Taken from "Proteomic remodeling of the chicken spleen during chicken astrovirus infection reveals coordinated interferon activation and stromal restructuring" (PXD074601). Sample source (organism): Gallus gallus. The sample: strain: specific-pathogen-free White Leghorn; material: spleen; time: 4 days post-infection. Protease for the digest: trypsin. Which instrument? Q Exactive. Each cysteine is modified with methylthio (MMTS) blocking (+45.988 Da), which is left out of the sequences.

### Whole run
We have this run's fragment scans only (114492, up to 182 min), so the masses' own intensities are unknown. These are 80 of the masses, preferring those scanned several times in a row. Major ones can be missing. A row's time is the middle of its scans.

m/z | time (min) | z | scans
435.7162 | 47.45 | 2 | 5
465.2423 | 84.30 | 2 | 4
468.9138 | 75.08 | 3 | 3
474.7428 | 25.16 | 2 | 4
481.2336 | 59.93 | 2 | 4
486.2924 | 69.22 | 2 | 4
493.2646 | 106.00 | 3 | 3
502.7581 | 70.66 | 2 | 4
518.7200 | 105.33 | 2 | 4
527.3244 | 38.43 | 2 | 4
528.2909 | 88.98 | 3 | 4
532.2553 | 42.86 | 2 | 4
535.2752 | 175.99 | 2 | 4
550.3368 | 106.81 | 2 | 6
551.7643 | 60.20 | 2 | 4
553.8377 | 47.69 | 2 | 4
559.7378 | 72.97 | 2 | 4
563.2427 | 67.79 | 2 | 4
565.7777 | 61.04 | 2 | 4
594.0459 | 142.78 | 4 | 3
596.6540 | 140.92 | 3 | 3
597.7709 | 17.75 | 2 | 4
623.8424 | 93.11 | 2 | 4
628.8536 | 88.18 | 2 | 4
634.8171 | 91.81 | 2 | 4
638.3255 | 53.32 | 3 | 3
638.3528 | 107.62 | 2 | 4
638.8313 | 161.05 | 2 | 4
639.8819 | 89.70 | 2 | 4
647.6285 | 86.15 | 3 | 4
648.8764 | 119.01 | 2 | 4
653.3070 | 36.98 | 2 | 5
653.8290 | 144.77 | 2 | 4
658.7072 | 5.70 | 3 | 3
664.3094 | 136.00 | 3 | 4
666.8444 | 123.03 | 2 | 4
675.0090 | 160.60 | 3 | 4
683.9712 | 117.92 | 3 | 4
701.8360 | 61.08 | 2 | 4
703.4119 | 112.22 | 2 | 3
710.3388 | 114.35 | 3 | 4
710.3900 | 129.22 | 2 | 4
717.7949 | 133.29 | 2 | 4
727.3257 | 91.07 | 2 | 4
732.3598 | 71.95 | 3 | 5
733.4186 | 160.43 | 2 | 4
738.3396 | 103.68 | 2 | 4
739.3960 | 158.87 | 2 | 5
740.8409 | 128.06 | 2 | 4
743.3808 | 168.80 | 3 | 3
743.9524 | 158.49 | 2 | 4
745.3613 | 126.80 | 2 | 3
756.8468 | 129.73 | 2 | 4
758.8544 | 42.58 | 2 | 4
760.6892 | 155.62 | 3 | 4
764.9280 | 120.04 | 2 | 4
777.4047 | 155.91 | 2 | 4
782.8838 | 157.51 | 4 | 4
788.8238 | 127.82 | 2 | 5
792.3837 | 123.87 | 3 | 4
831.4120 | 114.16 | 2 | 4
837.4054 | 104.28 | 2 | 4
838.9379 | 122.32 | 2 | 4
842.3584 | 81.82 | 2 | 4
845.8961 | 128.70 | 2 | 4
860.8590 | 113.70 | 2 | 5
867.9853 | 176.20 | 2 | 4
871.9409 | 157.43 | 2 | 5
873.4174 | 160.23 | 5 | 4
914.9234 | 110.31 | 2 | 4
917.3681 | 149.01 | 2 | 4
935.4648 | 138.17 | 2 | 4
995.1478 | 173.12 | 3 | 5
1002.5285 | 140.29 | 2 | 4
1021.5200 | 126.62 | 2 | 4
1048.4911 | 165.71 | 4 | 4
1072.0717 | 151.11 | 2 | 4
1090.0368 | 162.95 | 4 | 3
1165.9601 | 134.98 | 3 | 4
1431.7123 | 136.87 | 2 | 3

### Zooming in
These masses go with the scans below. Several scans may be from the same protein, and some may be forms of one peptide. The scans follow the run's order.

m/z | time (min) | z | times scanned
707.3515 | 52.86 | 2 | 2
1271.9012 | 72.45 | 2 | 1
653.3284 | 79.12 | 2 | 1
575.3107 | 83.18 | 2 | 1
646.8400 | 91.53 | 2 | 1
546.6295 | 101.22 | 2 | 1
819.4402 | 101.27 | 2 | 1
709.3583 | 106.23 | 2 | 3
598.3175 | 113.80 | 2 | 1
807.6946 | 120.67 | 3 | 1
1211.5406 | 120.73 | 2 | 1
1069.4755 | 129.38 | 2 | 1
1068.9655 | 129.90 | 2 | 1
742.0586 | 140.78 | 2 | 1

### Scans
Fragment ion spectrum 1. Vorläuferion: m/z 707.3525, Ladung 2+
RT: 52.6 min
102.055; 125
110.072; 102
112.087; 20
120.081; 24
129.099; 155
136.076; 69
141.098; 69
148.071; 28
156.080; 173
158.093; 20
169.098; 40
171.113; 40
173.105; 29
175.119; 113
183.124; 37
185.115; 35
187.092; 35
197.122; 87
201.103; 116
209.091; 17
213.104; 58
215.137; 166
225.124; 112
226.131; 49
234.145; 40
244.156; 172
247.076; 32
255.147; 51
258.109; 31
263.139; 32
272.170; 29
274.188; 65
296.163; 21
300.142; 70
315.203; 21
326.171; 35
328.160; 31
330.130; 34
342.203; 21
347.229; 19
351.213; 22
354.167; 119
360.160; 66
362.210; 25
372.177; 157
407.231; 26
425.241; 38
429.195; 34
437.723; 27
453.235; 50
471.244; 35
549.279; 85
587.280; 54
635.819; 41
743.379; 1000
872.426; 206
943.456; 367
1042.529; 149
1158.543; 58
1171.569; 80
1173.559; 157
Suggested sequence: ELEVAEPGGGSGGVR (0.99)
Source protein: a variant or close relative of Hsp90 co-chaperone Cdc37 (CDC37, O57476)
Assignments: {"102.055": "a1", "112.087": "Imm-R-NH3", "158.093": "y1-NH3", "171.113": "internal VA", "175.119": "y1", "215.137": "a2", "225.124": "b2-H2O", "274.188": "y2", "342.203": "internal LEV", "354.167": "b3-H2O", "372.177": "b3", "429.195": "internal EVAE", "453.235": "b4-H2O", "471.244": "b4", "743.379": "y9", "872.426": "y10", "943.456": "y11", "1042.529": "y12", "1171.569": "y13"}

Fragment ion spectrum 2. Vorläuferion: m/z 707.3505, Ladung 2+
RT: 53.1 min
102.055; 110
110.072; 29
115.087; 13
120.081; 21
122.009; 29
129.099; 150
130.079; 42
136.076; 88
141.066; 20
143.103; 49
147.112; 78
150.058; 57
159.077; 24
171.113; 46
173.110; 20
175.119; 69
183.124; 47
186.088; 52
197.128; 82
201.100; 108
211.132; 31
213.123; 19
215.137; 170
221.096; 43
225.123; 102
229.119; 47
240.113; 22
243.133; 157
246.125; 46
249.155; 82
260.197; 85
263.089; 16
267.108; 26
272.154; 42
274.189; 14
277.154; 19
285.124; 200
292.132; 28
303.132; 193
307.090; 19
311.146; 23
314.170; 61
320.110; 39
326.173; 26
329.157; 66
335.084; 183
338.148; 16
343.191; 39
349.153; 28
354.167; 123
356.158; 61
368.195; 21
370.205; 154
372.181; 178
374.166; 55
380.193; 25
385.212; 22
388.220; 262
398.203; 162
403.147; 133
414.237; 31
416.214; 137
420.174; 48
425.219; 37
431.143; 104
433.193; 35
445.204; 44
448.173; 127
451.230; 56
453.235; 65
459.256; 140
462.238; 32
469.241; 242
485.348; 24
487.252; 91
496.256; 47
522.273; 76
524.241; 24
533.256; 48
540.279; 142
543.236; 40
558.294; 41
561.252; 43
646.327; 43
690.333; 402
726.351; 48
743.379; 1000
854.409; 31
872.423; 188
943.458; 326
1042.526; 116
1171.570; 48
The same precursor as scan 1. Shared peaks include scan 1's b3, y1, y2, y9, y10, y11, y12 and y13.
Suggested sequence: ELEVAEPGGGSGGVR (0.99)
Source protein: a variant or close relative of Hsp90 co-chaperone Cdc37 (CDC37, O57476)
Assignments: {"102.055": "a1", "175.119": "y1", "215.137": "a2", "225.123": "b2-H2O", "243.133": "b2", "274.189": "y2", "354.167": "b3-H2O", "356.158": "internal PGGGS", "372.181": "b3", "453.235": "b4-H2O", "646.327": "y8", "726.351": "y9-NH3", "743.379": "y9", "854.409": "y10-H2O", "872.423": "y10", "943.458": "y11", "1042.526": "y12", "1171.570": "y13"}

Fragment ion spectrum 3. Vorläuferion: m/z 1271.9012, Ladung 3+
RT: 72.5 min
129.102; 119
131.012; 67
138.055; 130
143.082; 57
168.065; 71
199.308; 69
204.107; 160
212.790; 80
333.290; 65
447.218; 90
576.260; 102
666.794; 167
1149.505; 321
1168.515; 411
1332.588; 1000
Suggested sequence: AAAEGGGQGGAHGQPGGADSEALYEEIPKESGEEEGGEGK selected as M+1 (0.60)
Source protein: Hsp90 co-chaperone Cdc37 (CDC37, O57476), if the peptide is right
Assignments: {"129.102": "y1-H2O", "143.082": "b2", "447.218": "y5", "576.260": "y6", "666.794": "y13²⁺", "1149.505": "b14", "1332.588": "y13"}

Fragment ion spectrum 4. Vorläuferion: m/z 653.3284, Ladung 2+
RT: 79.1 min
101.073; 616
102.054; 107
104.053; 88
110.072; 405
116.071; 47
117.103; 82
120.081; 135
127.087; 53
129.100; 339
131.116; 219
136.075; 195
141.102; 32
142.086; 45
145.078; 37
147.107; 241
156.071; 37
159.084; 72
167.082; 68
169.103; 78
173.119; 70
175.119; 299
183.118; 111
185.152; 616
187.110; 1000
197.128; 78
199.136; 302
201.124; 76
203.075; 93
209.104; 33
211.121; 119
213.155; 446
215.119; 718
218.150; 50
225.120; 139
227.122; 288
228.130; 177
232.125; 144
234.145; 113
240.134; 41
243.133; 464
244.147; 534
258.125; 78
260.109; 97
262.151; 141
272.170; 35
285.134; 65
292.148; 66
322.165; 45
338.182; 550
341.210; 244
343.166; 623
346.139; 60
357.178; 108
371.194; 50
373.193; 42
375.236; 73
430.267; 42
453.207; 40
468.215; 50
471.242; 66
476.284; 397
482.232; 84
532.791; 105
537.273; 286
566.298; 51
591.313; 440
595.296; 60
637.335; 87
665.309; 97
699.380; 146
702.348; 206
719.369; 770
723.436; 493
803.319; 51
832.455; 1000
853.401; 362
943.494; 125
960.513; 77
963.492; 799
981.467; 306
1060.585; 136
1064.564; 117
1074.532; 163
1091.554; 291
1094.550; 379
Suggested sequence: DVQMLQDTISR (0.99)
Source protein: Hsp90 co-chaperone Cdc37 (CDC37, O57476)
Assignments: {"101.073": "Imm-Q", "104.053": "Imm-M", "175.119": "y1", "187.110": "a2", "262.151": "y2", "343.166": "b3", "357.178": "internal LQD", "373.193": "internal QML", "375.236": "y3", "476.284": "y4", "537.273": "y9-H2O²⁺", "591.313": "y5", "702.348": "y6-NH3", "719.369": "y6", "832.455": "y7", "963.492": "y8", "1074.532": "y9-NH3", "1091.554": "y9"}

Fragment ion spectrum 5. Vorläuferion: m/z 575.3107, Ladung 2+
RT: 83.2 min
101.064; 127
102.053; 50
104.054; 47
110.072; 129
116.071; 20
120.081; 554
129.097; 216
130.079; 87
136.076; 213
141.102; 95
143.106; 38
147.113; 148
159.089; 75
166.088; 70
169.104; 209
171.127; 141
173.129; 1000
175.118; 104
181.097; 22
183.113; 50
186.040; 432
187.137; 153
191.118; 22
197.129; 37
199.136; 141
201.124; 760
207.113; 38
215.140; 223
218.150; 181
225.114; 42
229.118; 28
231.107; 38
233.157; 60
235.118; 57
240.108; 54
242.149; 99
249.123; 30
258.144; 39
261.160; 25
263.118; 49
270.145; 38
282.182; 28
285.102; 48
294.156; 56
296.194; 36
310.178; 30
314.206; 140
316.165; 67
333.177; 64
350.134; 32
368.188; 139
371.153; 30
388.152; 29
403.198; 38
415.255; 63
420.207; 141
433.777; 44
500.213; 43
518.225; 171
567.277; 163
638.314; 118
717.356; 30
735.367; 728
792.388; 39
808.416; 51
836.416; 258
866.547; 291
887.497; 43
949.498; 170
Suggested sequence: SLLTPAFSDAK (0.99)
Source protein: Thromboxane-A synthase (TBXAS1, A0A8V0YIP2)
Assignments: {"120.081": "Imm-F", "147.113": "y1", "173.129": "a2", "183.113": "b2-H2O", "197.129": "internal LT-H2O", "201.124": "b2", "215.140": "internal LT", "218.150": "y2", "270.145": "internal TPA", "296.194": "b3-H2O", "314.206": "b3", "316.165": "internal PAF", "333.177": "y3", "350.134": "internal FSD", "368.188": "y7²⁺", "403.198": "internal PAFS", "415.255": "b4", "420.207": "y4", "518.225": "internal PAFSD", "567.277": "y5", "638.314": "y6", "717.356": "y7-H2O", "735.367": "y7", "836.416": "y8", "949.498": "y9"}

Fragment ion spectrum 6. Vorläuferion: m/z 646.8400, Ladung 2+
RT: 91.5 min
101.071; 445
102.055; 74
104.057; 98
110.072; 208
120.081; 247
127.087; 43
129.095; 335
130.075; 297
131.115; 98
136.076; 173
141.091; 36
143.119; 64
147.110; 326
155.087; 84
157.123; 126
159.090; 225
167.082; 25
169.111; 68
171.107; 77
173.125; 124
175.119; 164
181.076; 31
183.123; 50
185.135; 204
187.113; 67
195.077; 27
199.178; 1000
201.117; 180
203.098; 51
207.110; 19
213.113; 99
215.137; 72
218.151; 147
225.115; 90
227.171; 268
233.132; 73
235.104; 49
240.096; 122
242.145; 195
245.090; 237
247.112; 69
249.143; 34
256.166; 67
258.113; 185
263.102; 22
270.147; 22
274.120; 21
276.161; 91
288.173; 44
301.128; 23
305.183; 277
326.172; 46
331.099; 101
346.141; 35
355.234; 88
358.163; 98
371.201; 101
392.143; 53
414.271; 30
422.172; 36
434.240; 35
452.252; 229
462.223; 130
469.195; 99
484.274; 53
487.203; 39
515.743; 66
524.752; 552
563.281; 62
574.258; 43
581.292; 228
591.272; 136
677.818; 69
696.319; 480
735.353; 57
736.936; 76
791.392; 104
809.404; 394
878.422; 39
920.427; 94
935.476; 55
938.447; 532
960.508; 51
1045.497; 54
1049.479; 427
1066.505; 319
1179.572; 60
Suggested sequence: LLQEIDEFSAK (0.99)
Source protein: Thromboxane-A synthase (TBXAS1, A0A8V0YIP2)
Assignments: {"101.071": "Imm-Q", "102.055": "Imm-E", "120.081": "Imm-F", "147.110": "y1", "199.178": "a2", "218.151": "y2", "227.171": "b2", "305.183": "y3", "355.234": "b3", "358.163": "internal EID", "392.143": "internal DEF", "434.240": "y4-H2O", "452.252": "y4", "484.274": "b4", "487.203": "internal EIDE", "524.752": "y9-H2O²⁺", "563.281": "y5-H2O", "581.292": "y5", "696.319": "y6", "791.392": "y7-H2O", "809.404": "y7", "920.427": "y8-H2O", "938.447": "y8", "1049.479": "y9-NH3", "1066.505": "y9", "1179.572": "y10"}

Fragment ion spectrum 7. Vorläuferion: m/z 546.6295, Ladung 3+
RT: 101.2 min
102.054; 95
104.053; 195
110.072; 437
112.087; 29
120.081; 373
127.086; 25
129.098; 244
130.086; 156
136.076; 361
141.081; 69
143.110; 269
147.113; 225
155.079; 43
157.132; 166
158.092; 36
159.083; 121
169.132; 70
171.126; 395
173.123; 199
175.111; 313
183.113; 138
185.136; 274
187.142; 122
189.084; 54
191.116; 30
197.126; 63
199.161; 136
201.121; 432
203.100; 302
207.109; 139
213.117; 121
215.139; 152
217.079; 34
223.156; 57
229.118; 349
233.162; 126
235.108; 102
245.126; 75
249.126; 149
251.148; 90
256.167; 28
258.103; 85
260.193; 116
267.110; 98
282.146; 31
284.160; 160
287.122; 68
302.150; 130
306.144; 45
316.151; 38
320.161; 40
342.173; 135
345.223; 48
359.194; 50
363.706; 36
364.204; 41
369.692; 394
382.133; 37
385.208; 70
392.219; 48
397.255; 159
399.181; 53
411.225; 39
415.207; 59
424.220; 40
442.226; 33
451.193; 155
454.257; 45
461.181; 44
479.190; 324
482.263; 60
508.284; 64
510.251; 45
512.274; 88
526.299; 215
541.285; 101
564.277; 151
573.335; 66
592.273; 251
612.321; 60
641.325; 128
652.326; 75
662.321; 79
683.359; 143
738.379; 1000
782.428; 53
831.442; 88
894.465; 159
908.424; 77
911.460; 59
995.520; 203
Suggested sequence: LDISTLTGVPDEHIK (0.99)
Source protein: NADH dehydrogenase [ubiquinone] iron-sulfur protein 4, mitochondrial (RCJMB04_17f18, Q5ZJL0)
Assignments: {"102.054": "Imm-E", "110.072": "Imm-H", "130.086": "y1-NH3", "147.113": "y1", "201.121": "a2", "229.118": "b2", "260.193": "y2", "316.151": "internal DIS", "369.692": "y6²⁺", "382.133": "internal DEH", "397.255": "y3", "411.225": "b4-H2O", "479.190": "internal PDEH", "508.284": "y4-H2O", "512.274": "b5-H2O", "526.299": "y4", "592.273": "internal PDEHI", "641.325": "y5", "738.379": "y6", "894.465": "y8", "995.520": "y9"}

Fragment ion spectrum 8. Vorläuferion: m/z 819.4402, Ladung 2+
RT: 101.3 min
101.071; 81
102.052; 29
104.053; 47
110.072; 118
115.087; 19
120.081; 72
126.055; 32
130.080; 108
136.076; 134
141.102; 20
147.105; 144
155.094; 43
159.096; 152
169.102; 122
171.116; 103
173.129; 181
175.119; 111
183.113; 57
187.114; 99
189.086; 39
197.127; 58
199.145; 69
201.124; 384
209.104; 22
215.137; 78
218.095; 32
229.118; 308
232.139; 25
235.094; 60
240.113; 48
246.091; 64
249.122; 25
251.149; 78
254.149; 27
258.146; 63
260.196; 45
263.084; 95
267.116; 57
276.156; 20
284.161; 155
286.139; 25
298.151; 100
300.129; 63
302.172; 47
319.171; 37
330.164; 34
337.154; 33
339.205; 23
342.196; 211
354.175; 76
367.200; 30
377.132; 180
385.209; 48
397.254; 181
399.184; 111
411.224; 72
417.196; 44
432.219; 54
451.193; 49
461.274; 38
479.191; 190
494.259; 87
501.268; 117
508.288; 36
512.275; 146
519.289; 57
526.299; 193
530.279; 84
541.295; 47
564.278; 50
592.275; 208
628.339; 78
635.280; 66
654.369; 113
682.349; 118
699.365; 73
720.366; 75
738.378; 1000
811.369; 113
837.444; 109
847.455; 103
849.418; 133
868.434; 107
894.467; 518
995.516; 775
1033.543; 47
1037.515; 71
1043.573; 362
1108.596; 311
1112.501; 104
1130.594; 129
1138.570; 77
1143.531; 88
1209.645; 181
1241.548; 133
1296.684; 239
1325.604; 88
The same neutral mass as scan 7, in a different charge state and at about the same time. The peaks in common include that scan's b2, y2, y3, y4, y6, y8 and y9.
Suggested sequence: LDISTLTGVPDEHIK (0.99)
Source protein: NADH dehydrogenase [ubiquinone] iron-sulfur protein 4, mitochondrial (RCJMB04_17f18, Q5ZJL0)
Assignments: {"110.072": "Imm-H", "189.086": "internal ST", "197.127": "internal VP", "201.124": "a2", "215.137": "internal TL", "229.118": "b2", "251.149": "internal HI", "254.149": "internal GVP", "258.146": "internal TGV", "260.196": "y2", "284.161": "internal IST-H2O", "302.172": "internal IST", "342.196": "b3", "397.254": "y3", "411.224": "b4-H2O", "417.196": "internal DIST", "479.191": "internal PDEH", "508.288": "y4-H2O", "512.275": "b5-H2O", "526.299": "y4", "530.279": "b5", "592.275": "internal PDEHI", "720.366": "y6-H2O", "738.378": "y6", "837.444": "y7", "894.467": "y8", "995.516": "y9", "1108.596": "y10", "1209.645": "y11", "1296.684": "y12"}

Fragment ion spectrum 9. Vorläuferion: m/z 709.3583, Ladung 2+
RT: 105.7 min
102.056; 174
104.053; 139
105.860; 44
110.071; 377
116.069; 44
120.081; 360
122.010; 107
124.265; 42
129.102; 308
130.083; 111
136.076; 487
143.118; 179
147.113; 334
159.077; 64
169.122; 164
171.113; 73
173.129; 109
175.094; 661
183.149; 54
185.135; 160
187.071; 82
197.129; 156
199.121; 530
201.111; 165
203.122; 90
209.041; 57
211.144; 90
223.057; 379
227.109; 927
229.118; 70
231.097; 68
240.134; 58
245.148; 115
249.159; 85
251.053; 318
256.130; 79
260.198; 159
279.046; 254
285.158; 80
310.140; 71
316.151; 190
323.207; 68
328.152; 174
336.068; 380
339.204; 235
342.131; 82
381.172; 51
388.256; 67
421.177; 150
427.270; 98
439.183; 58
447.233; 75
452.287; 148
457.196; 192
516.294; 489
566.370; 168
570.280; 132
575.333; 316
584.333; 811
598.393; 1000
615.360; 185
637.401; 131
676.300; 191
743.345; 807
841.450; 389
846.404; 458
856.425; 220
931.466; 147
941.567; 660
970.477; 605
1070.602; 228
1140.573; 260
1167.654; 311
Suggested sequence: TCPETEIPLQLK (0.99)
Source protein: Thromboxane-A synthase (TBXAS1, A0A8V0YIP2)
Assignments: {"102.056": "Imm-E", "129.102": "y1-H2O", "147.113": "y1", "223.057": "a2", "251.053": "b2", "260.198": "y2", "310.140": "internal PET-H2O", "328.152": "internal PET", "339.204": "internal PLQ", "388.256": "y3", "452.287": "internal IPLQ", "457.196": "internal PETE", "570.280": "internal PETEI", "575.333": "y10-H2O²⁺", "584.333": "y10²⁺", "598.393": "y5", "941.567": "y8", "1070.602": "y9", "1167.654": "y10"}

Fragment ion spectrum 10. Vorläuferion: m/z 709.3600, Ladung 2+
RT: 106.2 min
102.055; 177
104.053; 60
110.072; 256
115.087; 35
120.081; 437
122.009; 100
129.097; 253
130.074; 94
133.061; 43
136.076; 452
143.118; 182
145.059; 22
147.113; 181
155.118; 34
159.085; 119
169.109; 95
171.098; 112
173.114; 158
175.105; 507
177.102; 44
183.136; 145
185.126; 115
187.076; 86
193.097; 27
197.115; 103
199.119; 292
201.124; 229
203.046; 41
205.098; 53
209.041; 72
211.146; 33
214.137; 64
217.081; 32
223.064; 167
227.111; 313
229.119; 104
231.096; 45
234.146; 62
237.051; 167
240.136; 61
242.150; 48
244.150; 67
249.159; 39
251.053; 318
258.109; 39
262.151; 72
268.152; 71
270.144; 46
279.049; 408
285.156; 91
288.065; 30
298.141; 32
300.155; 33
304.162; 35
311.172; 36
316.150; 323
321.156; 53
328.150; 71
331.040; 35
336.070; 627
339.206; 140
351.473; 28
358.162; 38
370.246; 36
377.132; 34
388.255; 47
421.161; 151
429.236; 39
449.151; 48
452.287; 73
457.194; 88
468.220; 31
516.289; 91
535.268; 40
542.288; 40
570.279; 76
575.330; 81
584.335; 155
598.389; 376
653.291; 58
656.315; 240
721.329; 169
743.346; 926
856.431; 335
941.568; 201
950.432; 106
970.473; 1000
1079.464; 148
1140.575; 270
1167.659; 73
Same precursor as scan 9. Recurring here: that scan's b2, y1, y3, y5, y8, y10 and y10²⁺.
Suggested sequence: TCPETEIPLQLK (0.90)
Source protein: Thromboxane-A synthase (TBXAS1, A0A8V0YIP2)
Assignments: {"102.055": "Imm-E", "147.113": "y1", "251.053": "b2", "370.246": "y3-H2O", "388.255": "y3", "575.330": "y10-H2O²⁺", "584.335": "y10²⁺", "598.389": "y5", "941.568": "y8", "1167.659": "y10"}

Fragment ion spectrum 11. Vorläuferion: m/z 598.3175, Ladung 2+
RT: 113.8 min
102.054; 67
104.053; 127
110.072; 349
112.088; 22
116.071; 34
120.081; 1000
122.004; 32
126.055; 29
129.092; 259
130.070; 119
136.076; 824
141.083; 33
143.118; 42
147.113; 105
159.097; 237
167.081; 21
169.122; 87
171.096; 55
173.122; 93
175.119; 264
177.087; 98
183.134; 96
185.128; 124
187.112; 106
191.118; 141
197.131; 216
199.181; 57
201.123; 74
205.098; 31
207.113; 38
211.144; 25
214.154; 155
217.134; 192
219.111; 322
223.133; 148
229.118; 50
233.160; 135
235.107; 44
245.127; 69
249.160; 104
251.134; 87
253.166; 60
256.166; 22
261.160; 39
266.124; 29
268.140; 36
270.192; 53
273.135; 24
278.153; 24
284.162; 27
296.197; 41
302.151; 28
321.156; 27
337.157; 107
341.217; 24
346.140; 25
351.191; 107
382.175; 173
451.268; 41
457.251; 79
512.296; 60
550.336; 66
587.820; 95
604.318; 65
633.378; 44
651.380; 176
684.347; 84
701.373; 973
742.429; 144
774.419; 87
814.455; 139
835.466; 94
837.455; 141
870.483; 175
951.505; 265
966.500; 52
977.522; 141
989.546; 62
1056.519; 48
Suggested sequence: FAYLPFGAGPR (0.99)
Source protein: Thromboxane-A synthase (TBXAS1, A0A8V0YIP2)
Assignments: {"112.088": "Imm-R-NH3", "120.081": "Imm-F", "136.076": "Imm-Y", "175.119": "y1", "191.118": "a2", "205.098": "internal FG", "207.113": "internal AY-CO", "211.144": "internal LP", "217.134": "internal PF-CO", "219.111": "b2", "235.107": "internal AY", "245.127": "internal PF", "302.151": "internal PFG", "351.191": "y7²⁺", "382.175": "b3", "457.251": "y5", "604.318": "y6", "684.347": "y7-NH3", "701.373": "y7", "814.455": "y8", "977.522": "y9"}

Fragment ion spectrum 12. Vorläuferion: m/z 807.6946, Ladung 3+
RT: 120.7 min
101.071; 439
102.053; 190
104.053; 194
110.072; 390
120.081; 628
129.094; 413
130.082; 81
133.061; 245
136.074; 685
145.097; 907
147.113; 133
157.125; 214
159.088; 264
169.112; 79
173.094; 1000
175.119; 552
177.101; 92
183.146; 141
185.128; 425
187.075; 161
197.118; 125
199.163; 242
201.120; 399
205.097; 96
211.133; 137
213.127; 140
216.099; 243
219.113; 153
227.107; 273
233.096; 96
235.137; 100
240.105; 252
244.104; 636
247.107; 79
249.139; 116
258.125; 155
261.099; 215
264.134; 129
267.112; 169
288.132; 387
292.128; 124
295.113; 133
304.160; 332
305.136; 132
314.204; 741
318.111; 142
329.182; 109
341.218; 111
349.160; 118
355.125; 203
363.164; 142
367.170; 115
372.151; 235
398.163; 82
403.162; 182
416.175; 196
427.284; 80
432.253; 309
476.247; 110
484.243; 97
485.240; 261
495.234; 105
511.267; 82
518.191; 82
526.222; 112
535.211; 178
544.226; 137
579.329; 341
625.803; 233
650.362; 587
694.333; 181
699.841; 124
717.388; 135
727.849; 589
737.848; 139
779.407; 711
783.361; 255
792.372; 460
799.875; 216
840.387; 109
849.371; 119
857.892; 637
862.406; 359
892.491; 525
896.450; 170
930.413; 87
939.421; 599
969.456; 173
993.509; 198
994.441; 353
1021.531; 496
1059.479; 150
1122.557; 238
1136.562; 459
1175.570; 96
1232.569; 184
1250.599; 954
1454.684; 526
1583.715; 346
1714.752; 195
Suggested sequence: TADQQYMEGFNDELEAFKER (0.99)
Source protein: Hsp90 co-chaperone Cdc37 (CDC37, O57476)
Assignments: {"101.071": "Imm-Q", "104.053": "Imm-M", "120.081": "Imm-F", "136.074": "Imm-Y", "145.097": "a2", "173.094": "b2", "175.119": "y1", "177.101": "internal GF-CO", "205.097": "internal GF", "219.113": "internal AF", "264.134": "internal QY-CO", "292.128": "internal QY", "295.113": "internal YM", "304.160": "y2", "318.111": "internal MEG", "372.151": "internal DQQ", "398.163": "b4-H2O", "416.175": "b4", "432.253": "y3", "476.247": "internal EAFK", "511.267": "y8²⁺", "526.222": "b5-H2O", "535.211": "internal DQQY", "544.226": "b5", "579.329": "y4", "625.803": "y10²⁺", "650.362": "y5", "727.849": "y12²⁺", "779.407": "y6", "783.361": "y13-H2O²⁺", "792.372": "y13²⁺", "849.371": "y14-NH3²⁺", "857.892": "y14²⁺", "892.491": "y7", "930.413": "y15-H2O²⁺", "939.421": "y15²⁺", "994.441": "y16-H2O²⁺", "1021.531": "y8", "1059.479": "b18²⁺", "1136.562": "y9", "1232.569": "y10-H2O", "1250.599": "y10", "1454.684": "y12", "1583.715": "y13", "1714.752": "y14"}

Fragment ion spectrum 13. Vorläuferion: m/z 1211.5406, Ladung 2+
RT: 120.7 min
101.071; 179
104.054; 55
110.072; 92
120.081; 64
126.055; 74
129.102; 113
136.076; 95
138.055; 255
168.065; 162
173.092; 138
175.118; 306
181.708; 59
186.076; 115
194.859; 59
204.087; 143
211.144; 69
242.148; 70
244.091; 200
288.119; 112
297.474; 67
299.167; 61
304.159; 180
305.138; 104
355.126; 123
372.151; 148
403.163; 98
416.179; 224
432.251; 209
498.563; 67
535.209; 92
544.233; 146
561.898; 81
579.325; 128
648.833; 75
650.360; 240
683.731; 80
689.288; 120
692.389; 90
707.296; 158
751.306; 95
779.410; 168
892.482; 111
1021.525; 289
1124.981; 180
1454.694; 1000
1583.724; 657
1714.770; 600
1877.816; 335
Suggested sequence: TADQQYMEGFNDELEAFKER selected as M+1 (0.99)
Source protein: Hsp90 co-chaperone Cdc37 (CDC37, O57476)
Assignments: {"101.071": "Imm-Q", "104.054": "Imm-M", "120.081": "Imm-F", "136.076": "Imm-Y", "173.092": "b2", "175.118": "y1", "244.091": "internal DQ", "288.119": "b3", "304.159": "y2", "372.151": "internal DQQ", "416.179": "b4", "432.251": "y3", "535.209": "internal DQQY", "544.233": "b5", "579.325": "y4", "650.360": "y5", "689.288": "b6-H2O", "707.296": "b6", "779.410": "y6", "892.482": "y7", "1021.525": "y8", "1124.981": "y18²⁺", "1454.694": "y12", "1583.724": "y13", "1714.770": "y14", "1877.816": "y15"}

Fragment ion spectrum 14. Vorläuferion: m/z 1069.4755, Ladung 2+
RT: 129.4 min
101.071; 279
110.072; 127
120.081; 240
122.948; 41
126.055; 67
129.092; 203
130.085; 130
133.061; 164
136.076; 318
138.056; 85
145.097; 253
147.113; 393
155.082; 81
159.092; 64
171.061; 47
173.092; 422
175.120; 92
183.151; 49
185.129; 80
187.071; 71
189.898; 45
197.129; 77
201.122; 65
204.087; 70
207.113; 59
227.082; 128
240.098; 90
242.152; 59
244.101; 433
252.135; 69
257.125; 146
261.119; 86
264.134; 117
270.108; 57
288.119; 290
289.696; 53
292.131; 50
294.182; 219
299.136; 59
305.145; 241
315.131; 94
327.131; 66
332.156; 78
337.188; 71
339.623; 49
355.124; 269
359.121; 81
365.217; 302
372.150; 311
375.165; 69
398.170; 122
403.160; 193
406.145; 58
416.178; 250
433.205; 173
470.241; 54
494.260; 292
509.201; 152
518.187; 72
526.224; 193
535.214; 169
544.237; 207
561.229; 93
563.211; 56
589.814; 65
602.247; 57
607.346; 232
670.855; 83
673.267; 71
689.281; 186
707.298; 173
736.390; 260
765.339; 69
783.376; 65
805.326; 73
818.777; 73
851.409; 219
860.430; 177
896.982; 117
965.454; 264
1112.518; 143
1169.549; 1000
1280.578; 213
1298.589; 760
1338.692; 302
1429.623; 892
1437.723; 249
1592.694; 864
Suggested sequence: TADQQYMEGFNDELEAFK selected as M+2 (0.90)
Source protein: Hsp90 co-chaperone Cdc37 (CDC37, O57476)
Assignments: {"101.071": "Imm-Q", "120.081": "Imm-F", "130.085": "y1-NH3", "136.076": "Imm-Y", "145.097": "a2", "147.113": "y1", "155.082": "b2-H2O", "173.092": "b2", "187.071": "internal AD", "257.125": "internal QQ", "264.134": "internal QY-CO", "270.108": "b3-H2O", "288.119": "b3", "292.131": "internal QY", "294.182": "y2", "315.131": "internal ADQ", "359.121": "internal NDE", "365.217": "y3", "372.150": "internal DQQ", "398.170": "b4-H2O", "416.178": "b4", "494.260": "y4", "526.224": "b5-H2O", "535.214": "internal DQQY", "544.237": "b5", "607.346": "y5", "689.281": "b6-H2O", "707.298": "b6", "736.390": "y6", "851.409": "y7", "965.454": "y8", "1112.518": "y9", "1169.549": "y10", "1280.578": "y11-H2O", "1298.589": "y11", "1429.623": "y12", "1592.694": "y13"}

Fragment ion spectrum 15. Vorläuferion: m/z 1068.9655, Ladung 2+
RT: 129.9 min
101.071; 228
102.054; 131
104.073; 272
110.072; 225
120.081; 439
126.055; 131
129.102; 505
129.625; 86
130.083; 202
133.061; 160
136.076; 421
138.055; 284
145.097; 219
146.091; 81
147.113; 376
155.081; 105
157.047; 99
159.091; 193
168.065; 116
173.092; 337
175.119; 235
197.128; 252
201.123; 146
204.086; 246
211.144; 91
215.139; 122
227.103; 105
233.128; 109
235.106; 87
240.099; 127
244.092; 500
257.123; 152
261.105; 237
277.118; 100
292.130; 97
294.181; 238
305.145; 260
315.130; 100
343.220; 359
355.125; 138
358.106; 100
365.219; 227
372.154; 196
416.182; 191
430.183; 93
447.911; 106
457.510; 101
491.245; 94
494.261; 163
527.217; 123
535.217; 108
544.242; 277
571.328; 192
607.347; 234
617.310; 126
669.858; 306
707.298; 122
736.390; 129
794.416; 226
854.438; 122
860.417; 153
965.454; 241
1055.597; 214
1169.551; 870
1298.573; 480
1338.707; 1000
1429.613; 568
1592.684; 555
Suggested sequence: TADQQYMEGFNDELEAFK selected as M+1 (0.99)
Source protein: Hsp90 co-chaperone Cdc37 (CDC37, O57476)
Assignments: {"101.071": "Imm-Q", "102.054": "Imm-E", "120.081": "Imm-F", "129.102": "y1-H2O", "136.076": "Imm-Y", "145.097": "a2", "147.113": "y1", "155.081": "b2-H2O", "173.092": "b2", "244.092": "internal DQ", "257.123": "internal QQ", "292.130": "internal QY", "294.181": "y2", "315.130": "internal ADQ", "365.219": "y3", "372.154": "internal DQQ", "416.182": "b4", "494.261": "y4", "527.217": "b5-NH3", "535.217": "internal DQQY", "544.242": "b5", "607.347": "y5", "707.298": "b6", "736.390": "y6", "965.454": "y8", "1169.551": "y10", "1298.573": "y11", "1429.613": "y12", "1592.684": "y13"}

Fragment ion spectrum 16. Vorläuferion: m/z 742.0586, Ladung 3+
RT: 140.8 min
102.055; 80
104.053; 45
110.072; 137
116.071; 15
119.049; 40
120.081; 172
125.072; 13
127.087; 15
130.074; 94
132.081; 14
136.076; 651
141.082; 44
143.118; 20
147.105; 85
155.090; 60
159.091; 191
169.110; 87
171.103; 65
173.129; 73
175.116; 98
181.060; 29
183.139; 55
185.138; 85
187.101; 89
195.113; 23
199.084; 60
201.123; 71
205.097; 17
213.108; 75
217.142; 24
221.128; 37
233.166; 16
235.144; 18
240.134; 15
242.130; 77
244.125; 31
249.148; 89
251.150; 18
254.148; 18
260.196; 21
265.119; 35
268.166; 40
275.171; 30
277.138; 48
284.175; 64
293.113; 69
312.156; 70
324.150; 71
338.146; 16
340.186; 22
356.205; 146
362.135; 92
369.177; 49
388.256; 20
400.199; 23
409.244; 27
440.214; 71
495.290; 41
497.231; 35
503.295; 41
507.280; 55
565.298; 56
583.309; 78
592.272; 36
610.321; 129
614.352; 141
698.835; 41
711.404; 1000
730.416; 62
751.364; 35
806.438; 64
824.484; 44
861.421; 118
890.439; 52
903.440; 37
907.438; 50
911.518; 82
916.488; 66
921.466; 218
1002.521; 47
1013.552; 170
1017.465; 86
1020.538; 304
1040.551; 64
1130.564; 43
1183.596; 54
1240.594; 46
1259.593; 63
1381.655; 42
Suggested sequence: LGPGGLDPVDVYESLPPELQK selected as M+1 (0.99)
Source protein: Hsp90 co-chaperone Cdc37 (CDC37, O57476)
Assignments: {"102.055": "Imm-E", "136.076": "Imm-Y", "143.118": "a2", "173.129": "internal SL-CO", "195.113": "internal PP", "201.123": "internal SL", "265.119": "internal YE-CO", "268.166": "b3", "275.171": "y2", "293.113": "internal YE", "312.156": "internal DPV", "340.186": "internal PEL", "356.205": "y6²⁺", "388.256": "y3", "440.214": "internal PGGLD", "495.290": "b6", "565.298": "internal PPELQ", "610.321": "b7", "614.352": "y5", "711.404": "y6", "806.438": "b9", "824.484": "y7", "903.440": "b10-H2O", "911.518": "y8", "921.466": "b10", "1002.521": "b11-H2O", "1020.538": "b11", "1040.551": "y9", "1183.596": "b12", "1381.655": "b14-H2O"}

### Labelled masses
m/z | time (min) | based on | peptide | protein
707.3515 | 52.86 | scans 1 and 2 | ELEVAEPGGGSGGVR | a variant or close relative of CDC37
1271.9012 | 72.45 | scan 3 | AAAEGGGQGGAHGQPGGADSEALYEEIPKESGEEEGGEGK selected as M+1 (uncertain) | CDC37, if the peptide is right
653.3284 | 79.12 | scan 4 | DVQMLQDTISR | CDC37
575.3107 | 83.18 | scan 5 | SLLTPAFSDAK | TBXAS1
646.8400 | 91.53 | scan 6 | LLQEIDEFSAK | TBXAS1
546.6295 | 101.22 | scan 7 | LDISTLTGVPDEHIK | NADH dehydrogenase [ubiquinone] iron-sulfur protein 4, mitochondrial (Q5ZJL0)
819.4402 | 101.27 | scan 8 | LDISTLTGVPDEHIK | NADH dehydrogenase [ubiquinone] iron-sulfur protein 4, mitochondrial (Q5ZJL0)
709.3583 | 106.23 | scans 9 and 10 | TCPETEIPLQLK | TBXAS1
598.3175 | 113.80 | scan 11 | FAYLPFGAGPR | TBXAS1
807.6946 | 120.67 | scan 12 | TADQQYMEGFNDELEAFKER | CDC37
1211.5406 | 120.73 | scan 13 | TADQQYMEGFNDELEAFKER selected as M+1 | CDC37
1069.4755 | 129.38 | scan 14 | TADQQYMEGFNDELEAFK selected as M+2 | CDC37
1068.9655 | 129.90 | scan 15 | TADQQYMEGFNDELEAFK selected as M+1 | CDC37
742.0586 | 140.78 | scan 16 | LGPGGLDPVDVYESLPPELQK selected as M+1 | CDC37

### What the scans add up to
- Scans 1, 2, 4, 12, 13, 14, 15 and 16: 5 peptides of Hsp90 co-chaperone Cdc37 (CDC37, O57476) or of its close relatives. Scan 3 may belong here too.
- Scans 5, 6, 9, 10 and 11: 4 peptides of Thromboxane-A synthase (TBXAS1, A0A8V0YIP2). These scans cover residues 140-150, 370-380, 469-479 and 506-517 of its 535 residues.